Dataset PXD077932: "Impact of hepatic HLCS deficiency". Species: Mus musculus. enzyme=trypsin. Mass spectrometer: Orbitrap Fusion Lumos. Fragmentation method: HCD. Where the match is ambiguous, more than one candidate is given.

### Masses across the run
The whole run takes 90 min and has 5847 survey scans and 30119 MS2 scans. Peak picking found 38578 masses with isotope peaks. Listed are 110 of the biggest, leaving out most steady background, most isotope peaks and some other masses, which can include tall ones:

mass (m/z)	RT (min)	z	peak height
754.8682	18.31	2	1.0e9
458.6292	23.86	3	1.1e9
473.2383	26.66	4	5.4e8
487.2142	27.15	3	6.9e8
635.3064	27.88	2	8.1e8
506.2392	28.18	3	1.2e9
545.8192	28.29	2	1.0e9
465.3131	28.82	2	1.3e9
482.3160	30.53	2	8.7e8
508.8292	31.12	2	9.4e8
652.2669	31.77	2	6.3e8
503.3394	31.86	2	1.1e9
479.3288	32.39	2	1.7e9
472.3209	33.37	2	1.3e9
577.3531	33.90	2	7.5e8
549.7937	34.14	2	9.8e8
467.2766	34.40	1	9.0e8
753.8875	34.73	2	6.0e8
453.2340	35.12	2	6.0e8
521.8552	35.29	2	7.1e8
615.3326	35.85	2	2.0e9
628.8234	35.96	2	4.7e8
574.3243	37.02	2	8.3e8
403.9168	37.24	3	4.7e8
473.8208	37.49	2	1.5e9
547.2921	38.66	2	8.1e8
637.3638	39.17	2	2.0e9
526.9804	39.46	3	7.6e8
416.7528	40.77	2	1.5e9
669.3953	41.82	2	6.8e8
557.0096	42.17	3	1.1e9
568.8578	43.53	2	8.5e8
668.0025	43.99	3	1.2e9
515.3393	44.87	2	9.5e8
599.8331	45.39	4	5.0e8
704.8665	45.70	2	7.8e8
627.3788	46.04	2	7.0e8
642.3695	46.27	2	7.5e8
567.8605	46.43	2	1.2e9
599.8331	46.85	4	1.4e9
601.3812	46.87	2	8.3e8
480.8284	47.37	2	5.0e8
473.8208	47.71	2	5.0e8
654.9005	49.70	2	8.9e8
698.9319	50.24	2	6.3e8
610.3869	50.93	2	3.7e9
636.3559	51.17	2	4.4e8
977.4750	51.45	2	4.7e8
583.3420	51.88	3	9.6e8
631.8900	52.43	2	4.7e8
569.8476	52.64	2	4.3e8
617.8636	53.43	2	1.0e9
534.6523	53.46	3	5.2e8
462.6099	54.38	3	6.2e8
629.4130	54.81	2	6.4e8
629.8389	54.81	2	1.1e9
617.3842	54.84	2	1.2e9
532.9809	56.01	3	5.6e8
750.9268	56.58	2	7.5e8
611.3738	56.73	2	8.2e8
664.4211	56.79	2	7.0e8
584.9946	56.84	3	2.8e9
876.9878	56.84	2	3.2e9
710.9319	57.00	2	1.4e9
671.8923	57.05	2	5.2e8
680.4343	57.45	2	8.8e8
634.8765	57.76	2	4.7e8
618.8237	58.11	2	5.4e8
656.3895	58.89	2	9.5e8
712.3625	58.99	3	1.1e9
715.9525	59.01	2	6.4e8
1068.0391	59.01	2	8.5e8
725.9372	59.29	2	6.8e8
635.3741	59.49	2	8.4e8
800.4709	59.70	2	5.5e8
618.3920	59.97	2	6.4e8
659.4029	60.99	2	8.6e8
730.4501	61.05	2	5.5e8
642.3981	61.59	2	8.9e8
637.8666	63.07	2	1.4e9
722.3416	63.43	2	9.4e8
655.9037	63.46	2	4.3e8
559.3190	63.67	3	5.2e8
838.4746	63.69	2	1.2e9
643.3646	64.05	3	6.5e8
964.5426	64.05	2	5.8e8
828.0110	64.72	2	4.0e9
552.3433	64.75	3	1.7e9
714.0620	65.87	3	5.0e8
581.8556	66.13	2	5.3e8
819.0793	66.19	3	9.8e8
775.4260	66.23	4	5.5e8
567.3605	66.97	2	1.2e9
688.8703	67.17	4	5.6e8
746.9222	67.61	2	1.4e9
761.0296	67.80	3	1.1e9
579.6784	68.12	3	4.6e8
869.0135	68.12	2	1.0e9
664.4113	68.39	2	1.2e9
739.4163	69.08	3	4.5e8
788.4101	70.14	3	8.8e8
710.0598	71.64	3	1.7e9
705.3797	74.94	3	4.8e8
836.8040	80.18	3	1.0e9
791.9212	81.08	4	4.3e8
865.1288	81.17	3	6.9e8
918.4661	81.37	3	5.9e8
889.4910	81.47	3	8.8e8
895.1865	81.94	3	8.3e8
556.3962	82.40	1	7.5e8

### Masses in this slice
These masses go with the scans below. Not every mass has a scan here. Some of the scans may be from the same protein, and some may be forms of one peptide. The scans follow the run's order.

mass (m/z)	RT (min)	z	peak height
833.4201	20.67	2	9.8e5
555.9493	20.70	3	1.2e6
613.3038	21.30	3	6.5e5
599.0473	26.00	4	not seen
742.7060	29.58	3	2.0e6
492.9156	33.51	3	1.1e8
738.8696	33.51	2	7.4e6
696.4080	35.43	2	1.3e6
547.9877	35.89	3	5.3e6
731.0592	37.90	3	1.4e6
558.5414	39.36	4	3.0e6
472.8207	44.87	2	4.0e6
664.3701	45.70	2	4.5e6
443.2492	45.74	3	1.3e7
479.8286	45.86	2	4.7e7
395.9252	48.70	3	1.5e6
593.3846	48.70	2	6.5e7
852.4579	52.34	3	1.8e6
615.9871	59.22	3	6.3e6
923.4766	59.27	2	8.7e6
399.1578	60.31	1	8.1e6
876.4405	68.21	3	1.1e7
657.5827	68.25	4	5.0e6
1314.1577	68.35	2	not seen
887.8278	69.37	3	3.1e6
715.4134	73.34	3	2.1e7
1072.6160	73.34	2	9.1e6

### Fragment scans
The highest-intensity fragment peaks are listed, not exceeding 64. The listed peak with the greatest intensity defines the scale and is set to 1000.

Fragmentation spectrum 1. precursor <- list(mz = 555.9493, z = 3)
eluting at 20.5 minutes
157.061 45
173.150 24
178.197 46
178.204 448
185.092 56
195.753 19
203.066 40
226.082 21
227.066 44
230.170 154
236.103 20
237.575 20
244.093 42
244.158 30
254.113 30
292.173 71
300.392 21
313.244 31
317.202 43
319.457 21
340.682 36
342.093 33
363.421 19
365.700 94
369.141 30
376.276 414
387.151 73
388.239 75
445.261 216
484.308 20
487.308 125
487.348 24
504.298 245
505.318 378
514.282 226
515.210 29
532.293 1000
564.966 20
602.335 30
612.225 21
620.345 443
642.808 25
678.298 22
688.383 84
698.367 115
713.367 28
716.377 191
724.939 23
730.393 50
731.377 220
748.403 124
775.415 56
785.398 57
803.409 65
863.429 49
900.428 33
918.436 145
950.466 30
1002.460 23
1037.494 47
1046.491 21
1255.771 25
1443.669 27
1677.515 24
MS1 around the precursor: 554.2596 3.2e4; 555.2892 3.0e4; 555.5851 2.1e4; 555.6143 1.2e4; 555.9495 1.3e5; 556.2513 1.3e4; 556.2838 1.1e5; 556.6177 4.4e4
Sequences that fit:
1) (tmt)-SAGSPSSDQDEK(tmt) (0.99)
From: Protein PRRC2C (Prrc2c, Q3TLH4)
Identified fragments:
* 376.28 = y1
* 505.32 = y2
* 620.35 = y3
* 748.40 = y4
* 863.43 = y5
* 950.47 = y6
* 1037.49 = y7
* 317.20 = b1
* 388.24 = b2
* 445.26 = b3
* 532.29 = b4
* 716.38 = b6
* 803.41 = b7
* 918.44 = b8
* 1046.49 = b9
* 487.31 = y2-H2O
* 244.16 = y2-H2O(2+)
* 602.34 = y3-H2O
* 730.39 = y4-H2O
* 731.38 = y4-NH3
* 365.70 = y4-H2O(2+)
* 514.28 = b4-H2O
* 698.37 = b6-H2O
* 785.40 = b7-H2O
* 900.43 = b8-H2O
* 504.30 = a4
* 688.38 = a6
* 775.42 = a7
* 185.09 = internal SP
* 203.07 = internal SD
* 244.09 = internal DQ
* 387.15 = internal PSSD
* 515.21 = internal PSSDQ
* 230.17 = whole tag

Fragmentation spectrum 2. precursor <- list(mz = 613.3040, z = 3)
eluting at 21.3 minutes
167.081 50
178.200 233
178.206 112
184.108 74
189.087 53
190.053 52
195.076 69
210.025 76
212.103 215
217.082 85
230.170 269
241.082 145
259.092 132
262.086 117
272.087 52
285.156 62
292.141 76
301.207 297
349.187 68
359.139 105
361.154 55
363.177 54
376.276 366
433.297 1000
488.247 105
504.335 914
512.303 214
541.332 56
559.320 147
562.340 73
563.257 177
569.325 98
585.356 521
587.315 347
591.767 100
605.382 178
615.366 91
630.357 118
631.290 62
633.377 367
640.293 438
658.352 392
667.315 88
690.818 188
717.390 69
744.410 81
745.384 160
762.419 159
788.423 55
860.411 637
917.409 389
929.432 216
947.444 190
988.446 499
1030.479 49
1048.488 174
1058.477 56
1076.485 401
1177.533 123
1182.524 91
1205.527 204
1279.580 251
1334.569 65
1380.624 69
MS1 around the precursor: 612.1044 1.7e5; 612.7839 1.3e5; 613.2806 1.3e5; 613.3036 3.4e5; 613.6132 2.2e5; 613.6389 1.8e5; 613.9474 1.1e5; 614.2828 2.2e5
Sequences that fit:
1) TDVARDSTETEEQK(tmt) (0.75)
2) TDVARDSTTEEEQK(tmt) (0.05)
3) none of these (0.20)
From: Protein PRRC2C (Prrc2c, Q3TLH4), if the peptide is right
Identified fragments (best match):
* 376.28 = y1
* 504.34 = y2
* 633.38 = y3
* 762.42 = y4
* 217.08 = b2
* 1076.49 = b10
* 1205.53 = b11
* 1334.57 = b12
* 615.37 = y3-H2O
* 744.41 = y4-H2O
* 488.25 = y6-NH3(2+)
* 860.41 = y13-NH3(2+)
* 1058.48 = b10-H2O
* 189.09 = a2
* 1048.49 = a10
* 1177.53 = a11
* 230.17 = whole tag

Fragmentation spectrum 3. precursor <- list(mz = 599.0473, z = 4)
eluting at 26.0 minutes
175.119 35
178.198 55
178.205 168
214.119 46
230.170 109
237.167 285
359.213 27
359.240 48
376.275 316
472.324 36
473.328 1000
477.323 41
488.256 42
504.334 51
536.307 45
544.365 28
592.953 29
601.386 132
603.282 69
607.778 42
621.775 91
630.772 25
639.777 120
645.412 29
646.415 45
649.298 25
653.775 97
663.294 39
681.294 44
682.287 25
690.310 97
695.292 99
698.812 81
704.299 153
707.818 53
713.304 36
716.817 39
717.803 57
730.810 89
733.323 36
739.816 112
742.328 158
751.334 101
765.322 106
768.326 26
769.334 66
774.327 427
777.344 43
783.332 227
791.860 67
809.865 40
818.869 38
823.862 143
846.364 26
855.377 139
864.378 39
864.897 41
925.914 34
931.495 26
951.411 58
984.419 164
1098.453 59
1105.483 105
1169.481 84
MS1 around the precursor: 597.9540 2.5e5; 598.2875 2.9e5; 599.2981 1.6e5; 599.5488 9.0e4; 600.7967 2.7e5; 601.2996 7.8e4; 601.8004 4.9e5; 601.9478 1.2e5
Sequences that fit:
1) (tmt)-EEDSSSSM(ox)AHTASVQGAPK(tmt) (0.99)
From: WASH complex subunit 1 (Washc1, Q8VDD8)
Identified fragments:
* 376.28 = y1
* 473.33 = y2
* 237.17 = y2(2+)
* 544.37 = y3
* 601.39 = y4
* 359.21 = b1
* 488.26 = b2
* 603.28 = b3
* 690.31 = b4
* 777.34 = b5
* 864.38 = b6
* 951.41 = b7
* 1098.45 = b8
* 1169.48 = b9
* 653.78 = b10(2+)
* 704.30 = b11(2+)
* 739.82 = b12(2+)
* 783.33 = b13(2+)
* 846.36 = b6-H2O
* 1105.48 = b9-CH4SO
* 695.29 = b11-H2O(2+)
* 730.81 = b12-H2O(2+)
* 774.33 = b13-H2O(2+)
* 823.86 = b14-H2O(2+)
* 230.17 = whole tag

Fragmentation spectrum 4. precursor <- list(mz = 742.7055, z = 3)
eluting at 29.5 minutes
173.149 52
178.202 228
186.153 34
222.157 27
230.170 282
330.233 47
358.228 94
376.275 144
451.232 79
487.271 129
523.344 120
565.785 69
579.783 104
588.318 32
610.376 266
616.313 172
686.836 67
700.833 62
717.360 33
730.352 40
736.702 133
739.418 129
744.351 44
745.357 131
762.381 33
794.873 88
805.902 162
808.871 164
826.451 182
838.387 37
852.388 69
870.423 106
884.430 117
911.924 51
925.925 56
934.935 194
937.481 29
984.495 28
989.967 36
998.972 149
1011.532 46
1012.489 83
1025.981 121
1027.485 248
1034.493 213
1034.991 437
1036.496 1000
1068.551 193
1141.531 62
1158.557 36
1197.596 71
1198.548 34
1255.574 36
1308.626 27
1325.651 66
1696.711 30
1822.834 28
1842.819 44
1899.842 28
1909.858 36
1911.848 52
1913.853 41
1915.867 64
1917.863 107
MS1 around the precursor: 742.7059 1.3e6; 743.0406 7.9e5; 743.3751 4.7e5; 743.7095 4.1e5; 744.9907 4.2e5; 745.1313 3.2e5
Sequences that fit:
1) (tmt)-QEEERQEGGQSESFK(tmt) (0.99)
From: Probable ATP-dependent RNA helicase DDX46 (Ddx46, Q569Z5)
Identified fragments:
* 376.28 = y1
* 523.34 = y2
* 610.38 = y3
* 739.42 = y4
* 826.45 = y5
* 1011.53 = y7
* 1068.55 = y8
* 1197.60 = y9
* 1325.65 = y10
* 805.90 = y12(2+)
* 870.42 = y13(2+)
* 934.94 = y14(2+)
* 358.23 = b1
* 487.27 = b2
* 616.31 = b3
* 745.36 = b4
* 451.23 = b5(2+)
* 1158.56 = b7
* 579.78 = b7(2+)
* 700.83 = b10(2+)
* 744.35 = b11(2+)
* 808.87 = b12(2+)
* 852.39 = b13(2+)
* 925.93 = b14(2+)
* 937.48 = y6-NH3
* 1308.63 = y10-NH3
* 884.43 = b5-NH3
* 1012.49 = b6-NH3
* 1141.53 = b7-NH3
* 1198.55 = b8-NH3
* 1255.57 = b9-NH3
* 330.23 = a1
* 588.32 = a3
* 717.36 = a4
* 736.70 = precursor-H2O(3+)
* 230.17 = whole tag

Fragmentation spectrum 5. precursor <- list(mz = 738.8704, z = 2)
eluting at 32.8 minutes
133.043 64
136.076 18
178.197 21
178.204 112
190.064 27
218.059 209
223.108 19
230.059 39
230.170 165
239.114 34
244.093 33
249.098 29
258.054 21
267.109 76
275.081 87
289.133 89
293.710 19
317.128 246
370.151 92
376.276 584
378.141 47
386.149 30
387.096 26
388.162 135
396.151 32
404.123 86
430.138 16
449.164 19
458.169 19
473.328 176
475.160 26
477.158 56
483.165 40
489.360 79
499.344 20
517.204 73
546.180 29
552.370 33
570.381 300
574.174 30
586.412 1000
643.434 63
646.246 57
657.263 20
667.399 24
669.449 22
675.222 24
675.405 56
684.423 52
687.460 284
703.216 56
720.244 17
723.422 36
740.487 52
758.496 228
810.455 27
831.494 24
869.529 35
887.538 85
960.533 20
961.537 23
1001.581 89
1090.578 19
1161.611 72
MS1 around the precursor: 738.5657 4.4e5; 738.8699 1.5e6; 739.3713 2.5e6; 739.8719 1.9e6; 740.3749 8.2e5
Sequences that fit:
1) SYHEEFNPPK(tmt) (0.99)
From: Adenylate kinase 2, mitochondrial (Ak2, Q9WTP6)
Identified fragments:
* 376.28 = y1
* 473.33 = y2
* 570.38 = y3
* 684.42 = y4
* 831.49 = y5
* 960.53 = y6
* 388.16 = b3
* 517.20 = b4
* 646.25 = b5
* 552.37 = y3-H2O
* 667.40 = y4-NH3
* 370.15 = b3-H2O
* 223.11 = a2
* 378.14 = internal HEE-H2O
* 396.15 = internal HEE
* 136.08 = Y immonium
* 230.17 = whole tag
* 961.54 = y6 M+1

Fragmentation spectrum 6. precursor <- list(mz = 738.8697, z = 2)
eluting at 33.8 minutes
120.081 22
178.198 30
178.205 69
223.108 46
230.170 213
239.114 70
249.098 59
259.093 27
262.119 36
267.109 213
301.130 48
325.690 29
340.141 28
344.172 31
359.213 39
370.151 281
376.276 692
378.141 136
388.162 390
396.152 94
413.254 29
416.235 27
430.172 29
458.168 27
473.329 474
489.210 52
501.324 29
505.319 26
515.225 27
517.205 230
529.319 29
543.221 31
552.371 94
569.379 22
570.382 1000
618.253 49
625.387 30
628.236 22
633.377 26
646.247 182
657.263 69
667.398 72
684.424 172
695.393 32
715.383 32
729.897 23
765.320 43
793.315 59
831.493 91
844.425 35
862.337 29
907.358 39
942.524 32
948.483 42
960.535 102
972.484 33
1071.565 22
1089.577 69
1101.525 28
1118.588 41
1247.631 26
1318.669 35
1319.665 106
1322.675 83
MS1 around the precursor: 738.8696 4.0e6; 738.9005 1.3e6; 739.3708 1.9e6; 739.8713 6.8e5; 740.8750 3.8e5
Same precursor as scan 5. Shared peaks include scan 5's b4, b5, y1, y2, y3, y4, y5 and y6.
Sequences that fit:
1) SYHEEFNPPK(tmt) (0.99)
From: Adenylate kinase 2, mitochondrial (Ak2, Q9WTP6)
Identified fragments:
* 376.28 = y1
* 473.33 = y2
* 570.38 = y3
* 684.42 = y4
* 831.49 = y5
* 960.54 = y6
* 1089.58 = y7
* 388.16 = b3
* 517.21 = b4
* 646.25 = b5
* 793.32 = b6
* 907.36 = b7
* 552.37 = y3-H2O
* 667.40 = y4-NH3
* 942.52 = y6-H2O
* 1071.57 = y7-H2O
* 370.15 = b3-H2O
* 628.24 = b5-H2O
* 223.11 = a2
* 489.21 = a4
* 618.25 = a5
* 765.32 = a6
* 239.11 = internal HE-CO
* 249.10 = internal HE-H2O
* 259.09 = internal EE
* 262.12 = internal FN
* 267.11 = internal HE
* 301.13 = internal YH
* 378.14 = internal HEE-H2O
* 396.15 = internal HEE
* 430.17 = internal YHE
* 543.22 = internal HEEF
* 120.08 = F immonium
* 230.17 = whole tag

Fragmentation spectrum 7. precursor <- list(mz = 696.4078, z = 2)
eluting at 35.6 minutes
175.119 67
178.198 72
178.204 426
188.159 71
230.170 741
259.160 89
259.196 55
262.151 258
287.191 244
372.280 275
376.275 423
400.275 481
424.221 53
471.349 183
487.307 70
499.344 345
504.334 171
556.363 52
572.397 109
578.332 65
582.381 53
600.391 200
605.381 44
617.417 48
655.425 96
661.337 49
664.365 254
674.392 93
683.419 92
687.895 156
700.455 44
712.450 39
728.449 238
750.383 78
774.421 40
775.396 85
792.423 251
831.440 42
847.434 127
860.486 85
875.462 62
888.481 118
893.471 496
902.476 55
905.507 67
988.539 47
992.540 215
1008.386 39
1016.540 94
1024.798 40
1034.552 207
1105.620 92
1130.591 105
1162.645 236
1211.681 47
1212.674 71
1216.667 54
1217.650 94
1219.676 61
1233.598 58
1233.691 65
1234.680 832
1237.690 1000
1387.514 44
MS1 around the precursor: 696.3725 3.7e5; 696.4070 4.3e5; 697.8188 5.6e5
Sequences that fit:
1) (tmt)-GLVTQC(cam)QK(tmt) (0.99)
From: NAD(P)H-hydrate epimerase (Naxe, Q8K4Z3)
Identified fragments:
* 376.28 = y1
* 504.33 = y2
* 664.37 = y3
* 792.42 = y4
* 893.47 = y5
* 992.54 = y6
* 1105.62 = y7
* 287.19 = b1
* 400.28 = b2
* 499.34 = b3
* 600.39 = b4
* 728.45 = b5
* 888.48 = b6
* 1016.54 = b7
* 487.31 = y2-NH3
* 775.40 = y4-NH3
* 875.46 = y5-H2O
* 582.38 = b4-H2O
* 259.20 = a1
* 372.28 = a2
* 471.35 = a3
* 572.40 = a4
* 700.46 = a5
* 860.49 = a6
* 988.54 = a7
* 687.90 = precursor-NH3(2+)
* 230.17 = whole tag

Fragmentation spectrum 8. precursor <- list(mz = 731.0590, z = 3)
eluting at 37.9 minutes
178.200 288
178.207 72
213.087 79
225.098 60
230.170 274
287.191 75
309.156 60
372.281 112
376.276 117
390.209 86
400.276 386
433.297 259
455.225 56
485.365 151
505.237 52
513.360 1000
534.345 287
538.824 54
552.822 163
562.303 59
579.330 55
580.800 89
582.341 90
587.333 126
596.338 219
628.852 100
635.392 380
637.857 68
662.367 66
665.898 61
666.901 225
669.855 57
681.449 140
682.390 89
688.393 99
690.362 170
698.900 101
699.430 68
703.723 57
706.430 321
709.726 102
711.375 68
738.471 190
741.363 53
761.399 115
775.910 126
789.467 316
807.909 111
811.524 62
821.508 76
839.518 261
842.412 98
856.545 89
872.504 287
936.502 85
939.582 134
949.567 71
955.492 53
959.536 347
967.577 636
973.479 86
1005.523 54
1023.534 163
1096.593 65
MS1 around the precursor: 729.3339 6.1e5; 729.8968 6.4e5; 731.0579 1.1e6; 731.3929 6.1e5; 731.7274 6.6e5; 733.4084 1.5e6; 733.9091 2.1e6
Sequences that fit:
1) (tmt)-GLIPAGTQHSM(ox)M(ox)ATTGK(tmt) (0.99)
From: Protein PRRC2C (Prrc2c, Q3TLH4)
Identified fragments:
* 376.28 = y1
* 433.30 = y2
* 534.35 = y3
* 635.39 = y4
* 706.43 = y5
* 287.19 = b1
* 400.28 = b2
* 513.36 = b3
* 681.45 = b5
* 738.47 = b6
* 839.52 = b7
* 967.58 = b8
* 552.82 = b9(2+)
* 596.34 = b10(2+)
* 669.86 = b11(2+)
* 789.47 = y6-CH4SO
* 936.50 = y7-CH4SO
* 1023.53 = y8-CH4SO
* 821.51 = b7-H2O
* 949.57 = b8-H2O
* 587.33 = b10-H2O(2+)
* 372.28 = a2
* 485.37 = a3
* 811.52 = a7
* 939.58 = a8
* 709.73 = precursor-CH4SO(3+)
* 225.10 = internal HS
* 455.23 = internal PAGTQ
* 230.17 = whole tag

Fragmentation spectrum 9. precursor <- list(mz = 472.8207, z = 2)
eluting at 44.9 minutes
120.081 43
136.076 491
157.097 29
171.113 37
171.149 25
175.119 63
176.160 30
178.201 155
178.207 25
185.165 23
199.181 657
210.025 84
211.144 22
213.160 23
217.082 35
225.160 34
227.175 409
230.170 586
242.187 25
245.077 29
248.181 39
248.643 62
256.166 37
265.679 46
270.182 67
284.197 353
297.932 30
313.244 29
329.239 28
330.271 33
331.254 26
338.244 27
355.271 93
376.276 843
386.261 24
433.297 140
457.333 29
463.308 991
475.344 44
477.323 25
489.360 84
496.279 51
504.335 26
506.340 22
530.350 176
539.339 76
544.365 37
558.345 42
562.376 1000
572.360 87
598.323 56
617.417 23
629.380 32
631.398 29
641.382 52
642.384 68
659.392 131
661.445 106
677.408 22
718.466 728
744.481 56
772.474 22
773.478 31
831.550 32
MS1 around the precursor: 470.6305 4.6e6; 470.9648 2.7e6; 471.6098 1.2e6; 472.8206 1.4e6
Sequences that fit:
1) LLGVVSK(tmt) (0.99)
From: Insulin receptor (Insr, P15208)
Identified fragments:
* 376.28 = y1
* 463.31 = y2
* 562.38 = y3
* 661.45 = y4
* 718.47 = y5
* 831.55 = y6
* 227.18 = b2
* 284.20 = b3
* 544.37 = y3-H2O
* 199.18 = a2
* 157.10 = internal GV
* 171.11 = internal LG
* 256.17 = internal GVV
* 270.18 = internal LGV
* 230.17 = whole tag

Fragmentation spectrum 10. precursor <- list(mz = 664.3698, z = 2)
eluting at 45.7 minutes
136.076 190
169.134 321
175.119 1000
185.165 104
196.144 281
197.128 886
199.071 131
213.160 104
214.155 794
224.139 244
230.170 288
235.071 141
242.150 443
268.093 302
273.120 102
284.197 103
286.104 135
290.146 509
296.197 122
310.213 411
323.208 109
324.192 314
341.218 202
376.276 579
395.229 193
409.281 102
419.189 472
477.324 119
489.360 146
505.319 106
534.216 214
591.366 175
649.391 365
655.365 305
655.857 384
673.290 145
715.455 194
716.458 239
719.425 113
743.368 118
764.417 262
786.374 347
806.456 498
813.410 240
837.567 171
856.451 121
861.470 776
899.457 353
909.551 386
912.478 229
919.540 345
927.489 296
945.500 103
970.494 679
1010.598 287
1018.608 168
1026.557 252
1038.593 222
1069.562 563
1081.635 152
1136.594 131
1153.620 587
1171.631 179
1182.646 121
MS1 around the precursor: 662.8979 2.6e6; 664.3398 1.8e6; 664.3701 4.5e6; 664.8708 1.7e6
Sequences that fit:
1) QLVALLRDEDR (0.99)
From: Epsin-1 (Epn1, Q80VP1)
Identified fragments:
* 175.12 = y1
* 290.15 = y2
* 419.19 = y3
* 534.22 = y4
* 242.15 = b2
* 341.22 = b3
* 909.55 = b8
* 1038.59 = b9
* 1153.62 = b10
* 273.12 = y2-NH3
* 673.29 = y5-NH3
* 786.37 = y6-NH3
* 899.46 = y7-NH3
* 970.49 = y8-NH3
* 1069.56 = y9-NH3
* 1182.65 = y10-NH3
* 224.14 = b2-H2O
* 323.21 = b3-H2O
* 324.19 = b3-NH3
* 395.23 = b4-NH3
* 1136.59 = b10-NH3
* 214.16 = a2
* 1010.60 = a9
* 655.37 = precursor-H2O(2+)
* 655.86 = precursor-NH3(2+)
* 185.17 = internal LV-CO
* 213.16 = internal LV
* 284.20 = internal LVA

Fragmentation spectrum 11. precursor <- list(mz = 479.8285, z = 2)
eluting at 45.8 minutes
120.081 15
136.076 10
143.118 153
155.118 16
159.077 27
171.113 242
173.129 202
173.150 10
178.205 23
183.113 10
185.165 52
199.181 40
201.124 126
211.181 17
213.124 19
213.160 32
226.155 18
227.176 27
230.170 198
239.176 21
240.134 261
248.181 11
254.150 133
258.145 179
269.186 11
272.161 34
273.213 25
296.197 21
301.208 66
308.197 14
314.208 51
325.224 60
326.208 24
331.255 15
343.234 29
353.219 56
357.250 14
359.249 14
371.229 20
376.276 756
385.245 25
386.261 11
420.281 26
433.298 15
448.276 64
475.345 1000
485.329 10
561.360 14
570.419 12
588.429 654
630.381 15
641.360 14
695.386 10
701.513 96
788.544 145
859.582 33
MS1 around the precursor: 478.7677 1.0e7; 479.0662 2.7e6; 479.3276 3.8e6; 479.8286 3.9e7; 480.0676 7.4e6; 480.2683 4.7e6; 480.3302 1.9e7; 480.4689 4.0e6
Sequences that fit:
1) VASLLVK(tmt) (0.99)
From: Hypoxanthine-guanine phosphoribosyltransferase (Hprt1, P00493)
Identified fragments:
* 376.28 = y1
* 475.35 = y2
* 588.43 = y3
* 701.51 = y4
* 788.54 = y5
* 859.58 = y6
* 171.11 = b2
* 258.15 = b3
* 371.23 = b4
* 359.25 = y1-NH3
* 570.42 = y3-H2O
* 386.26 = y5-NH3(2+)
* 240.13 = b3-H2O
* 353.22 = b4-H2O
* 143.12 = a2
* 343.23 = a4
* 159.08 = internal AS
* 173.13 = internal SL-CO
* 183.11 = internal SL-H2O
* 185.17 = internal LV-CO
* 199.18 = internal LL-CO
* 201.12 = internal SL
* 213.16 = internal LV
* 227.18 = internal LL
* 254.15 = internal ASL-H2O
* 272.16 = internal ASL
* 296.20 = internal SLL-H2O
* 314.21 = internal SLL
* 385.25 = internal ASLL
* 230.17 = whole tag

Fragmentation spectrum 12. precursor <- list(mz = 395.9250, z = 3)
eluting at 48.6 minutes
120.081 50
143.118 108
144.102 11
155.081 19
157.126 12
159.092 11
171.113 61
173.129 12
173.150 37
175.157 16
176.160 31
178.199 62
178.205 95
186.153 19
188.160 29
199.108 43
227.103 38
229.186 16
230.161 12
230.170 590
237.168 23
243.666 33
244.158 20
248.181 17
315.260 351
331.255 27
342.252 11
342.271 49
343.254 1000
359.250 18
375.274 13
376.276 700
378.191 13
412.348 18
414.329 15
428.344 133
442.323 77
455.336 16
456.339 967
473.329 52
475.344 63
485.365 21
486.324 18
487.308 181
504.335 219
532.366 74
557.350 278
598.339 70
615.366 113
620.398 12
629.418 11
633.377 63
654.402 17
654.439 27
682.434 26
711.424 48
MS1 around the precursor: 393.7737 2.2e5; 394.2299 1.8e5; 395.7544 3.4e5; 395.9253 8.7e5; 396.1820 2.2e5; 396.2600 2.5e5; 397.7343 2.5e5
Sequences that fit:
1) (tmt)-LVDPGVK(tmt) (0.98)
From: Signal recognition particle subunit SRP54 (Srp54, P14576) (or a close relative)
Identified fragments:
* 376.28 = y1
* 475.34 = y2
* 532.37 = y3
* 629.42 = y4
* 343.25 = b1
* 442.32 = b2
* 557.35 = b3
* 654.40 = b4
* 711.42 = b5
* 359.25 = y1-NH3
* 315.26 = a1
* 414.33 = a2
* 155.08 = internal PG
* 230.17 = whole tag

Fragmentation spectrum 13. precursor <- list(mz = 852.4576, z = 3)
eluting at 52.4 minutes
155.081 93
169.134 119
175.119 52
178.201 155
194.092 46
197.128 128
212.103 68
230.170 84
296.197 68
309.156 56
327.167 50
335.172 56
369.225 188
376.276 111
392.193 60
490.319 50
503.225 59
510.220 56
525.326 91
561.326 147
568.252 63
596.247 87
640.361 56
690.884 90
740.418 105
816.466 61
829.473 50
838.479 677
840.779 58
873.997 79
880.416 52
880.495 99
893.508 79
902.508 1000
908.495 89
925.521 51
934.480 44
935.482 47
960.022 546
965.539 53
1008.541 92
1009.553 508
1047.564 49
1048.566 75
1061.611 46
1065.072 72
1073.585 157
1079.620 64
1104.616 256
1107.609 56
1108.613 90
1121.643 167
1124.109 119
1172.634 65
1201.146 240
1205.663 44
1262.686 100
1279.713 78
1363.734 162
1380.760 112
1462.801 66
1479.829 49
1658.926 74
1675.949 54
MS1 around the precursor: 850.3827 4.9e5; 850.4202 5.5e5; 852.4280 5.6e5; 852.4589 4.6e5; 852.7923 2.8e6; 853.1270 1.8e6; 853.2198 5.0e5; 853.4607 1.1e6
Sequences that fit:
1) GPGPTQVDGAPVVTGTPVGTLERPPR (0.99)
From: Phosphoinositide 3-kinase adapter protein 1 (Pik3ap1, Q9EQ32)
Identified fragments:
* 175.12 = y1
* 369.23 = y3
* 525.33 = y4
* 925.52 = y8
* 1121.64 = y10
* 561.33 = y10(2+)
* 1279.71 = y12
* 640.36 = y12(2+)
* 1380.76 = y13
* 690.88 = y13(2+)
* 1479.83 = y14
* 740.42 = y14(2+)
* 1675.95 = y16
* 838.48 = y16(2+)
* 874.00 = y17(2+)
* 902.51 = y18(2+)
* 960.02 = y19(2+)
* 1009.55 = y20(2+)
* 1073.59 = y21(2+)
* 1124.11 = y22(2+)
* 1172.63 = y23(2+)
* 1201.15 = y24(2+)
* 155.08 = b2
* 212.10 = b3
* 309.16 = b4
* 880.42 = b10
* 908.50 = y8-NH3
* 1104.62 = y10-NH3
* 1205.66 = y11-NH3
* 1262.69 = y12-NH3
* 1363.73 = y13-NH3
* 1462.80 = y14-NH3
* 1658.93 = y16-NH3
* 829.47 = y16-H2O(2+)
* 893.51 = y18-H2O(2+)
* 1065.07 = y21-NH3(2+)
* 194.09 = b3-H2O
* 392.19 = b5-H2O
* 169.13 = internal PV-CO
* 197.13 = internal PV
* 296.20 = internal PVV
* 327.17 = internal PTQ

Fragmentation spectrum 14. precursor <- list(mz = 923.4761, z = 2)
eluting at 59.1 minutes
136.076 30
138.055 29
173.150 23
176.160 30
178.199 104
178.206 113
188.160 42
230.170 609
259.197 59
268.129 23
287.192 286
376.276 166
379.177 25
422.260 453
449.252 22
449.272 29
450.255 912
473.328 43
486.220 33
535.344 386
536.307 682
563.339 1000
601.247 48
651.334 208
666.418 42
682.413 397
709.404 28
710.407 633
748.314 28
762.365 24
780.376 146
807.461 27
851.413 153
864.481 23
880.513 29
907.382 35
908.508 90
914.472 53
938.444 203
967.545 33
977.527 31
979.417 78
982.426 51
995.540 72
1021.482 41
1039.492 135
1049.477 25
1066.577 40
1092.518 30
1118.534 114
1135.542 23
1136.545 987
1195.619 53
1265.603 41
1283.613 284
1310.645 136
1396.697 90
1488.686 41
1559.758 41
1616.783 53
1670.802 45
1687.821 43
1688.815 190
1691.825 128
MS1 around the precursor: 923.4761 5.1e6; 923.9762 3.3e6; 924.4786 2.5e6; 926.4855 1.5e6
Sequences that fit:
1) (tmt)-GYLFPTSAEDC(cam)K(tmt) (0.99)
From: 7-dehydrocholesterol reductase (Dhcr7, O88455)
Identified fragments:
* 376.28 = y1
* 536.31 = y2
* 651.33 = y3
* 780.38 = y4
* 851.41 = y5
* 938.44 = y6
* 1039.49 = y7
* 1136.55 = y8
* 1283.61 = y9
* 1396.70 = y10
* 1559.76 = y11
* 287.19 = b1
* 450.26 = b2
* 563.34 = b3
* 710.41 = b4
* 807.46 = b5
* 908.51 = b6
* 995.54 = b7
* 1066.58 = b8
* 1195.62 = b9
* 1310.65 = b10
* 762.37 = y4-H2O
* 1021.48 = y7-H2O
* 1118.53 = y8-H2O
* 1265.60 = y9-H2O
* 977.53 = b7-H2O
* 259.20 = a1
* 422.26 = a2
* 535.34 = a3
* 682.41 = a4
* 880.51 = a6
* 967.55 = a7
* 914.47 = precursor-H2O(2+)
* 486.22 = internal PTSAE
* 601.25 = internal PTSAED
* 136.08 = Y immonium
* 230.17 = whole tag

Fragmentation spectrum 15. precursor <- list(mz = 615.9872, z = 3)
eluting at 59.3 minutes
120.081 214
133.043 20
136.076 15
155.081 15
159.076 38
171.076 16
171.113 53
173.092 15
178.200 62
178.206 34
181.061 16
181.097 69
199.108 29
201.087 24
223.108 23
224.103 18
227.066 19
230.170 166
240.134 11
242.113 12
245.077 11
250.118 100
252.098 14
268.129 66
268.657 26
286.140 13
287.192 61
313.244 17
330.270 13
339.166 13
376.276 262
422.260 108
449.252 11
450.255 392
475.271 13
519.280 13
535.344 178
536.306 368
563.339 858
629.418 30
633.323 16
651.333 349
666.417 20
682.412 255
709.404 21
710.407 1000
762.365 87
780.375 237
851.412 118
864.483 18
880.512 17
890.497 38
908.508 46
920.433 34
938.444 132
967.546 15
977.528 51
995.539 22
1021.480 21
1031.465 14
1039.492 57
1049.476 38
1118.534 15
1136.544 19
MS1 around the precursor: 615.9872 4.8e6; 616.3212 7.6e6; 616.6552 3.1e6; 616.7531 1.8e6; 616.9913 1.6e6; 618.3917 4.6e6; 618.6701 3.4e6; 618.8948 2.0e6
The same neutral mass as scan 14, in a different charge state and at about the same time. The peaks in common include that scan's y1, y2, y3, y4, y5, y6, y7 and y8.
Sequences that fit:
1) (tmt)-GYLFPTSAEDC(cam)K(tmt) (0.99)
From: 7-dehydrocholesterol reductase (Dhcr7, O88455)
Identified fragments:
* 376.28 = y1
* 536.31 = y2
* 268.66 = y2(2+)
* 651.33 = y3
* 780.38 = y4
* 851.41 = y5
* 938.44 = y6
* 1039.49 = y7
* 1136.54 = y8
* 287.19 = b1
* 450.26 = b2
* 563.34 = b3
* 710.41 = b4
* 908.51 = b6
* 995.54 = b7
* 519.28 = y2-NH3
* 633.32 = y3-H2O
* 762.37 = y4-H2O
* 920.43 = y6-H2O
* 1021.48 = y7-H2O
* 1118.53 = y8-H2O
* 890.50 = b6-H2O
* 977.53 = b7-H2O
* 422.26 = a2
* 535.34 = a3
* 682.41 = a4
* 880.51 = a6
* 967.55 = a7
* 159.08 = internal SA
* 171.11 = internal PT-CO
* 173.09 = internal AE-CO
* 181.10 = internal PT-H2O
* 199.11 = internal PT
* 201.09 = internal AE
* 227.07 = internal ED-H2O
* 245.08 = internal ED
* 268.13 = internal PTS-H2O
* 286.14 = internal PTS
* 120.08 = F immonium
* 133.04 = C(cam) immonium
* 136.08 = Y immonium
* 230.17 = whole tag

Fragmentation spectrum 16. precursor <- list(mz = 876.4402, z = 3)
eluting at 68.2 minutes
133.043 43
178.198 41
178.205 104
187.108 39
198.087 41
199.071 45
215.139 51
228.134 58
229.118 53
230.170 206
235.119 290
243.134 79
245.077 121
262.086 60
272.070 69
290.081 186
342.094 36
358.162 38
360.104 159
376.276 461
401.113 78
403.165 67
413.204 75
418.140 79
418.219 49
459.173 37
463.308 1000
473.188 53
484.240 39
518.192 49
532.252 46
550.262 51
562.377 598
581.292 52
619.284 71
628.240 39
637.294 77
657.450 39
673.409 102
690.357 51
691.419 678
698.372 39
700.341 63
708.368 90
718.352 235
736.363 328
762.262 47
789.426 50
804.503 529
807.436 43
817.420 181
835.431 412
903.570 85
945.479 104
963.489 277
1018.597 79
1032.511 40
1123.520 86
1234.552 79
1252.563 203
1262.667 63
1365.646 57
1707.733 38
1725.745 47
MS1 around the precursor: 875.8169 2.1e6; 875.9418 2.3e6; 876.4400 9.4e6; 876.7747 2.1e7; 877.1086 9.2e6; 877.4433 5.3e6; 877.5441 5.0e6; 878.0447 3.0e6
Sequences that fit:
1) HPSVESVVQC(cam)EIDEDVIEVSK(tmt) (0.99)
From: Spermidine synthase (Srm, Q64674)
Identified fragments:
* 376.28 = y1
* 463.31 = y2
* 562.38 = y3
* 691.42 = y4
* 804.50 = y5
* 903.57 = y6
* 1018.60 = y7
* 1262.67 = y9
* 235.12 = b2
* 550.26 = b5
* 637.29 = b6
* 736.36 = b7
* 835.43 = b8
* 418.22 = b8(2+)
* 963.49 = b9
* 1123.52 = b10
* 1252.56 = b11
* 1365.65 = b12
* 673.41 = y4-H2O
* 532.25 = b5-H2O
* 619.28 = b6-H2O
* 718.35 = b7-H2O
* 817.42 = b8-H2O
* 945.48 = b9-H2O
* 1234.55 = b11-H2O
* 708.37 = a7
* 807.44 = a8
* 187.11 = internal SV
* 215.14 = internal EI-CO
* 228.13 = internal VQ
* 229.12 = internal VE
* 243.13 = internal EI
* 245.08 = internal DE
* 262.09 = internal C(cam)E-CO
* 272.07 = internal C(cam)E-H2O
* 290.08 = internal C(cam)E
* 342.09 = internal DED-H2O
* 358.16 = internal EID
* 360.10 = internal DED
* 403.17 = internal C(cam)EI
* 413.20 = internal PSVE
* 418.14 = internal QC(cam)E
* 459.17 = internal DEDV
* 473.19 = internal IDED
* 518.19 = internal C(cam)EID
* 133.04 = C(cam) immonium
* 230.17 = whole tag

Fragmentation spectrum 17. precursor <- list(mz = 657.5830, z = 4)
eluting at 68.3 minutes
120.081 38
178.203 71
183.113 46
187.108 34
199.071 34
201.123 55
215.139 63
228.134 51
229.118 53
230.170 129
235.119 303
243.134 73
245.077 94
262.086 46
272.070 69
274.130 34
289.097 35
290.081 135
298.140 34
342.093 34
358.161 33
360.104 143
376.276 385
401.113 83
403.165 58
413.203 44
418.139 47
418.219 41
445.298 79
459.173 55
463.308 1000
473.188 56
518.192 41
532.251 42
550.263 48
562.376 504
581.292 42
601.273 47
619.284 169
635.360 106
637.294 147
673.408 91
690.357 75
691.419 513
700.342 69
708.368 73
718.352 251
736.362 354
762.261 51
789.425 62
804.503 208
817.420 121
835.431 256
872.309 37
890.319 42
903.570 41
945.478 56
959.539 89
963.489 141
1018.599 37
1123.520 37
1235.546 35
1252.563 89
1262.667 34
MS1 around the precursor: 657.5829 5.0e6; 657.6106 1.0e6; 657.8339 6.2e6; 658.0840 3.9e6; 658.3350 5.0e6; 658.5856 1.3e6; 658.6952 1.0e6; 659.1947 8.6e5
Same neutral mass as scan 16, in a different charge state and at about the same time. The peaks in common include that scan's y1, y2, y3, y4, y5, y6, y7 and y9.
Sequences that fit:
1) HPSVESVVQC(cam)EIDEDVIEVSK(tmt) (0.99)
From: Spermidine synthase (Srm, Q64674)
Identified fragments:
* 376.28 = y1
* 463.31 = y2
* 562.38 = y3
* 691.42 = y4
* 804.50 = y5
* 903.57 = y6
* 1018.60 = y7
* 1262.67 = y9
* 235.12 = b2
* 550.26 = b5
* 637.29 = b6
* 736.36 = b7
* 835.43 = b8
* 418.22 = b8(2+)
* 963.49 = b9
* 1123.52 = b10
* 1252.56 = b11
* 445.30 = y2-H2O
* 673.41 = y4-H2O
* 532.25 = b5-H2O
* 619.28 = b6-H2O
* 718.35 = b7-H2O
* 817.42 = b8-H2O
* 945.48 = b9-H2O
* 1235.55 = b11-NH3
* 708.37 = a7
* 187.11 = internal SV
* 201.12 = internal VE-CO
* 215.14 = internal EI-CO
* 228.13 = internal VQ
* 229.12 = internal VE
* 243.13 = internal EI
* 245.08 = internal DE
* 262.09 = internal C(cam)E-CO
* 272.07 = internal C(cam)E-H2O
* 289.10 = internal QC(cam)
* 290.08 = internal C(cam)E
* 342.09 = internal DED-H2O
* 358.16 = internal EID
* 360.10 = internal DED
* 403.17 = internal C(cam)EI
* 413.20 = internal PSVE
* 418.14 = internal QC(cam)E
* 459.17 = internal DEDV
* 473.19 = internal IDED
* 518.19 = internal C(cam)EID
* 230.17 = whole tag

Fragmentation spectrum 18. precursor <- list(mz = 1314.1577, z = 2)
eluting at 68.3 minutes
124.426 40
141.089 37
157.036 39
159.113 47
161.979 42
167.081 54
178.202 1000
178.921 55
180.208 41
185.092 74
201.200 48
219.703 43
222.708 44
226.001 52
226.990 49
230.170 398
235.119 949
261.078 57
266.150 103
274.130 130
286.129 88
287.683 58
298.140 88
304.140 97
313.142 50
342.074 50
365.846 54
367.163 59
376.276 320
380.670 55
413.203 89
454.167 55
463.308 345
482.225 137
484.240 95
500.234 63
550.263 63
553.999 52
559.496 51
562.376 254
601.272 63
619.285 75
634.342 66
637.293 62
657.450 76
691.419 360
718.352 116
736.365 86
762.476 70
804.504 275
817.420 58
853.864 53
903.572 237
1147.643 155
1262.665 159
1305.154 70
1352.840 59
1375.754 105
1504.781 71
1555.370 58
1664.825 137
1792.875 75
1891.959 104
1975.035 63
Same neutral mass as scan 17, in a different charge state and at about the same time. Recurring here: that scan's b7, y1, y2, y3, y4, y5, y6 and y9.
Sequences that fit:
1) HPSVESVVQC(cam)EIDEDVIEVSK(tmt) (0.99)
From: Spermidine synthase (Srm, Q64674)
Identified fragments:
* 376.28 = y1
* 463.31 = y2
* 562.38 = y3
* 691.42 = y4
* 804.50 = y5
* 903.57 = y6
* 1147.64 = y8
* 1262.67 = y9
* 1375.75 = y10
* 1664.83 = y12
* 1792.88 = y13
* 1891.96 = y14
* 235.12 = b2
* 550.26 = b5
* 637.29 = b6
* 736.37 = b7
* 304.14 = b3-H2O
* 619.29 = b6-H2O
* 718.35 = b7-H2O
* 817.42 = b8-H2O
* 853.86 = b15-H2O(2+)
* 1305.15 = precursor-H2O(2+)
* 167.08 = internal PS-H2O
* 185.09 = internal PS
* 413.20 = internal PSVE
* 500.23 = internal PSVES
* 230.17 = whole tag

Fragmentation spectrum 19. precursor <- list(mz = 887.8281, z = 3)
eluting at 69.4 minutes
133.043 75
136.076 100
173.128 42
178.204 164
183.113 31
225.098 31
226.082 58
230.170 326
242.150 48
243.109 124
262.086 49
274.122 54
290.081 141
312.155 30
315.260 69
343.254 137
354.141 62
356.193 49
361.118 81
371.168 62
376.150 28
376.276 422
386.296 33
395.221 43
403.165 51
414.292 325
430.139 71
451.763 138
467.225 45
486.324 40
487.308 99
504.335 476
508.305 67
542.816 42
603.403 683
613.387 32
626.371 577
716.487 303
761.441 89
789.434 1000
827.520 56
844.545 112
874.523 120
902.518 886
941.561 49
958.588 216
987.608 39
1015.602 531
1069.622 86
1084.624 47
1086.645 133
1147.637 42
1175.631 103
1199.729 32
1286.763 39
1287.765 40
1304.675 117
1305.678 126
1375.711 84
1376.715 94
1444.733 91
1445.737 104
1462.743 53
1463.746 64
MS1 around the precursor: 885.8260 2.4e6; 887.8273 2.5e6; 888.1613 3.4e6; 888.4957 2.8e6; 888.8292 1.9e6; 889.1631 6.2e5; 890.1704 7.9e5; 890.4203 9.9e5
Sequences that fit:
1) (tmt)-IAPDYILC(cam)EASLQNQIVQK(tmt) (0.99)
From: Aldehyde dehydrogenase family 3 member A2 (Aldh3a2, P47740)
Identified fragments:
* 376.28 = y1
* 504.34 = y2
* 603.40 = y3
* 716.49 = y4
* 844.55 = y5
* 958.59 = y6
* 1086.65 = y7
* 1199.73 = y8
* 1286.76 = y9
* 343.25 = b1
* 414.29 = b2
* 626.37 = b4
* 789.43 = b5
* 902.52 = b6
* 1015.60 = b7
* 1175.63 = b8
* 1304.68 = b9
* 1375.71 = b10
* 1462.74 = b11
* 486.32 = y2-H2O
* 487.31 = y2-NH3
* 827.52 = y5-NH3
* 941.56 = y6-NH3
* 1069.62 = y7-NH3
* 1444.73 = b11-H2O
* 315.26 = a1
* 386.30 = a2
* 761.44 = a5
* 874.52 = a6
* 987.61 = a7
* 1147.64 = a8
* 242.15 = internal LQ
* 243.11 = internal QN
* 262.09 = internal C(cam)E-CO
* 274.12 = internal LC(cam)
* 290.08 = internal C(cam)E
* 356.19 = internal LQN
* 361.12 = internal C(cam)EA
* 371.17 = internal QNQ
* 376.15 = internal PDY
* 403.17 = internal LC(cam)E
* 133.04 = C(cam) immonium
* 136.08 = Y immonium
* 230.17 = whole tag
* 1287.77 = y9 M+1
* 1305.68 = b9 M+1
* 1376.72 = b10 M+1
* 1445.74 = b11-H2O M+1
* 1463.75 = b11 M+1

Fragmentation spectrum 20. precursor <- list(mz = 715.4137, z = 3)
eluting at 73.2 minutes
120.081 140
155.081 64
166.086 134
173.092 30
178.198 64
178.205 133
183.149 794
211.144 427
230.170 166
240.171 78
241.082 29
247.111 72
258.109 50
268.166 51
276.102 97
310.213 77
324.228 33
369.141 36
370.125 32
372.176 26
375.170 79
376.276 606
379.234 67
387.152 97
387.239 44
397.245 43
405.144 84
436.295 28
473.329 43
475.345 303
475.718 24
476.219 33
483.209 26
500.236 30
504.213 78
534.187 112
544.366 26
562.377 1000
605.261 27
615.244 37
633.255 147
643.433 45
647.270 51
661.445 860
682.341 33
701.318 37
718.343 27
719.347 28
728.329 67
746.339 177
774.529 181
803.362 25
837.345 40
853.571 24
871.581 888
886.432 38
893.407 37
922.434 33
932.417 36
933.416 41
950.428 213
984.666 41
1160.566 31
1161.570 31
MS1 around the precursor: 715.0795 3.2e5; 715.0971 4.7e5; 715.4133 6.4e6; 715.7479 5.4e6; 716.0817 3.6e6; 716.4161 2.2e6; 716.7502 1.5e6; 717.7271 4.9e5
Sequences that fit:
1) VM(ox)QEEIFGPILPIVSVK(tmt) (0.99)
From: Aldehyde dehydrogenase family 3 member A2 (Aldh3a2, P47740)
Identified fragments:
* 376.28 = y1
* 475.35 = y2
* 562.38 = y3
* 661.45 = y4
* 774.53 = y5
* 871.58 = y6
* 436.30 = y6(2+)
* 984.67 = y7
* 247.11 = b2
* 375.17 = b3
* 504.21 = b4
* 633.26 = b5
* 746.34 = b6
* 893.41 = b7
* 950.43 = b8
* 1160.57 = b10
* 544.37 = y3-H2O
* 643.43 = y4-H2O
* 853.57 = y6-H2O
* 615.24 = b5-H2O
* 682.34 = b6-CH4SO
* 728.33 = b6-H2O
* 886.43 = b8-CH4SO
* 932.42 = b8-H2O
* 476.22 = a4
* 605.26 = a5
* 718.34 = a6
* 922.43 = a8
* 155.08 = internal GP
* 183.15 = internal PI-CO
* 211.14 = internal PI
* 258.11 = internal QE
* 268.17 = internal GPI
* 276.10 = internal M(ox)Q
* 310.21 = internal PIV
* 324.23 = internal PIL
* 369.14 = internal QEE-H2O
* 372.18 = internal EEI
* 387.15 = internal QEE
* 397.25 = internal PIVS
* 405.14 = internal M(ox)QE
* 500.24 = internal QEEI
* 534.19 = internal M(ox)QEE
* 120.08 = F immonium
* 230.17 = whole tag
* 933.42 = b8-H2O M+1
* 1161.57 = b10 M+1

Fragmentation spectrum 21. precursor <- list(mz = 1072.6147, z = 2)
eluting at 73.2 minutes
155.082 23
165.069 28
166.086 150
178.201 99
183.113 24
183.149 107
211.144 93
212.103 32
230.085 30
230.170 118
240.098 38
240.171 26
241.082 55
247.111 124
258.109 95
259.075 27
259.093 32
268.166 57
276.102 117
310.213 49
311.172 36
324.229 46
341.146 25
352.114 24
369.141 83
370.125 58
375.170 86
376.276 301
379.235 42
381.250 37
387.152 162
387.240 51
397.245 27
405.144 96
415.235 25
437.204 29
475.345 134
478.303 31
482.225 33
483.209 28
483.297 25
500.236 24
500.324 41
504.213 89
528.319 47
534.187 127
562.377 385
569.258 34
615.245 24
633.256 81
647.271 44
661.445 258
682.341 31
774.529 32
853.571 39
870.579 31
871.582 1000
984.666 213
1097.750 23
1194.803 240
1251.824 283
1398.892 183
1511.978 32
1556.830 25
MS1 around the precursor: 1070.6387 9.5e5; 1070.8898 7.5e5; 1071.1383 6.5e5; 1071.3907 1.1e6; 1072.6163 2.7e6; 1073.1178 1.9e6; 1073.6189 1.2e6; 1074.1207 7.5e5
Same neutral mass as scan 20, at another charge and at about the same time. Recurring here: scan 20's b5, y1, y2, y3, y4, y5, y6 and y7.
Sequences that fit:
1) VM(ox)QEEIFGPILPIVSVK(tmt) (0.99)
From: Aldehyde dehydrogenase family 3 member A2 (Aldh3a2, P47740)
Identified fragments:
* 376.28 = y1
* 475.35 = y2
* 562.38 = y3
* 661.45 = y4
* 774.53 = y5
* 871.58 = y6
* 984.67 = y7
* 1097.75 = y8
* 1194.80 = y9
* 1251.82 = y10
* 1398.89 = y11
* 1511.98 = y12
* 247.11 = b2
* 375.17 = b3
* 504.21 = b4
* 633.26 = b5
* 853.57 = y6-H2O
* 183.11 = b2-CH4SO
* 311.17 = b3-CH4SO
* 569.26 = b5-CH4SO
* 615.25 = b5-H2O
* 682.34 = b6-CH4SO
* 155.08 = internal GP
* 183.15 = internal PI-CO
* 211.14 = internal PI
* 240.10 = internal QE-H2O
* 241.08 = internal EE-H2O
* 258.11 = internal QE
* 259.09 = internal EE
* 268.17 = internal GPI
* 276.10 = internal M(ox)Q
* 310.21 = internal PIV
* 324.23 = internal PIL
* 369.14 = internal QEE-H2O
* 381.25 = internal GPIL
* 387.15 = internal QEE
* 397.25 = internal PIVS
* 405.14 = internal M(ox)QE
* 415.24 = internal IFGP
* 500.24 = internal QEEI
* 534.19 = internal M(ox)QEE
* 230.17 = whole tag

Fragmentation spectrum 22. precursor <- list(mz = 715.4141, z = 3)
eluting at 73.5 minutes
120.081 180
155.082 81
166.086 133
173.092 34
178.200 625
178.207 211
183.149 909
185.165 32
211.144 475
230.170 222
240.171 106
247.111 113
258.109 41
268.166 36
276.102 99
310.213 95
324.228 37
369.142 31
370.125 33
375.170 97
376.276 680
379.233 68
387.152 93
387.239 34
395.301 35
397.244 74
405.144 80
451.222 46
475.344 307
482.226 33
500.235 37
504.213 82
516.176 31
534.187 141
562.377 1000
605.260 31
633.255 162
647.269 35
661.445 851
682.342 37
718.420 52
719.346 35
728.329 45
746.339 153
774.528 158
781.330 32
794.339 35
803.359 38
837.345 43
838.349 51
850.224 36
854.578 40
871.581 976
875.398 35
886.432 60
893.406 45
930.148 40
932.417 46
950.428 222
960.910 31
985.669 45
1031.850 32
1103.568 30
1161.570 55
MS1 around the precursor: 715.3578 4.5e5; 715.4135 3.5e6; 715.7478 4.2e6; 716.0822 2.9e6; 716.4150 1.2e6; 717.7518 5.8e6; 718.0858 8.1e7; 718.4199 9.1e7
The same precursor as scan 20 and at about the same time. The peaks in common include that scan's b7, b8, y1, y2, y3, y4, y5 and y6.
Sequences that fit:
1) VM(ox)QEEIFGPILPIVSVK(tmt) (0.99)
From: Aldehyde dehydrogenase family 3 member A2 (Aldh3a2, P47740)
Identified fragments:
* 376.28 = y1
* 475.34 = y2
* 562.38 = y3
* 661.45 = y4
* 774.53 = y5
* 871.58 = y6
* 247.11 = b2
* 375.17 = b3
* 504.21 = b4
* 633.26 = b5
* 746.34 = b6
* 893.41 = b7
* 950.43 = b8
* 682.34 = b6-CH4SO
* 728.33 = b6-H2O
* 875.40 = b7-H2O
* 886.43 = b8-CH4SO
* 932.42 = b8-H2O
* 605.26 = a5
* 155.08 = internal GP
* 183.15 = internal PI-CO
* 211.14 = internal PI
* 258.11 = internal QE
* 268.17 = internal GPI
* 276.10 = internal M(ox)Q
* 310.21 = internal PIV
* 324.23 = internal PIL
* 369.14 = internal QEE-H2O
* 387.15 = internal QEE
* 397.24 = internal PIVS
* 405.14 = internal M(ox)QE
* 500.24 = internal QEEI
* 534.19 = internal M(ox)QEE
* 120.08 = F immonium
* 230.17 = whole tag

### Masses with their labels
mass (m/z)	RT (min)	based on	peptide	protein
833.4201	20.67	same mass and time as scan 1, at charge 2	(tmt)-SAGSPSSDQDEK(tmt)	Prrc2c
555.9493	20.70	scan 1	(tmt)-SAGSPSSDQDEK(tmt)	Prrc2c
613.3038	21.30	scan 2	TDVARDSTETEEQK(tmt) (uncertain)	Prrc2c, if the peptide is right
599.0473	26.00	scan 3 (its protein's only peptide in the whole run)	(tmt)-EEDSSSSM(ox)AHTASVQGAPK(tmt)	Washc1 (rests on one peptide)
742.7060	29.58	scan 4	(tmt)-QEEERQEGGQSESFK(tmt)	Ddx46
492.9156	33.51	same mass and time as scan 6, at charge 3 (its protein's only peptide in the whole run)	SYHEEFNPPK(tmt)	Ak2 (rests on one peptide)
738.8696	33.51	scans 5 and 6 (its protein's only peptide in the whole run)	SYHEEFNPPK(tmt)	Ak2 (rests on one peptide)
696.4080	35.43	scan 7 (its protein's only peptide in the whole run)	(tmt)-GLVTQC(cam)QK(tmt)	Naxe (rests on one peptide)
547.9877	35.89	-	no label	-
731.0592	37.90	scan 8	(tmt)-GLIPAGTQHSM(ox)M(ox)ATTGK(tmt)	Prrc2c
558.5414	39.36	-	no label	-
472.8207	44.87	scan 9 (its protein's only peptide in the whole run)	LLGVVSK(tmt)	Insr (rests on one peptide)
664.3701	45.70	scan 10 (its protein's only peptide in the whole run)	QLVALLRDEDR	Epn1 (rests on one peptide)
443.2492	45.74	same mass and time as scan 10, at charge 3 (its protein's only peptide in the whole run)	QLVALLRDEDR	Epn1 (rests on one peptide)
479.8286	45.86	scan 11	VASLLVK(tmt)	Hprt1
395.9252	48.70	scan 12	(tmt)-LVDPGVK(tmt)	Srp54 (or a close relative)
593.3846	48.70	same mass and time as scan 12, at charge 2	(tmt)-LVDPGVK(tmt)	Srp54 (or a close relative)
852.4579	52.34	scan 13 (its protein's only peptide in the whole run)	GPGPTQVDGAPVVTGTPVGTLERPPR	Pik3ap1 (rests on one peptide)
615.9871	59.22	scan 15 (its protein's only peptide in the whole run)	(tmt)-GYLFPTSAEDC(cam)K(tmt)	Dhcr7 (rests on one peptide)
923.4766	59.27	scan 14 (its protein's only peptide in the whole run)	(tmt)-GYLFPTSAEDC(cam)K(tmt)	Dhcr7 (rests on one peptide)
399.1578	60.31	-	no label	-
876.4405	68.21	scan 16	HPSVESVVQC(cam)EIDEDVIEVSK(tmt)	Srm
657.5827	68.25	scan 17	HPSVESVVQC(cam)EIDEDVIEVSK(tmt)	Srm
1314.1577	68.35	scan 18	HPSVESVVQC(cam)EIDEDVIEVSK(tmt)	Srm
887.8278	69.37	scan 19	(tmt)-IAPDYILC(cam)EASLQNQIVQK(tmt)	Aldh3a2
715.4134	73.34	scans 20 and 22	VM(ox)QEEIFGPILPIVSVK(tmt)	Aldh3a2
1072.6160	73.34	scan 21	VM(ox)QEEIFGPILPIVSVK(tmt)	Aldh3a2

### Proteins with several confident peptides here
- Scans 1 and 8: 2 peptides of Protein PRRC2C (Prrc2c, Q3TLH4). These scans cover residues 186-197 and 2590-2606 of its 2846 residues. Scan 2 may belong here too.
- Scans 19, 20, 21 and 22: 2 peptides of Aldehyde dehydrogenase family 3 member A2 (Aldh3a2, P47740). These scans cover residues 242-260 and 327-343 of its 484 residues.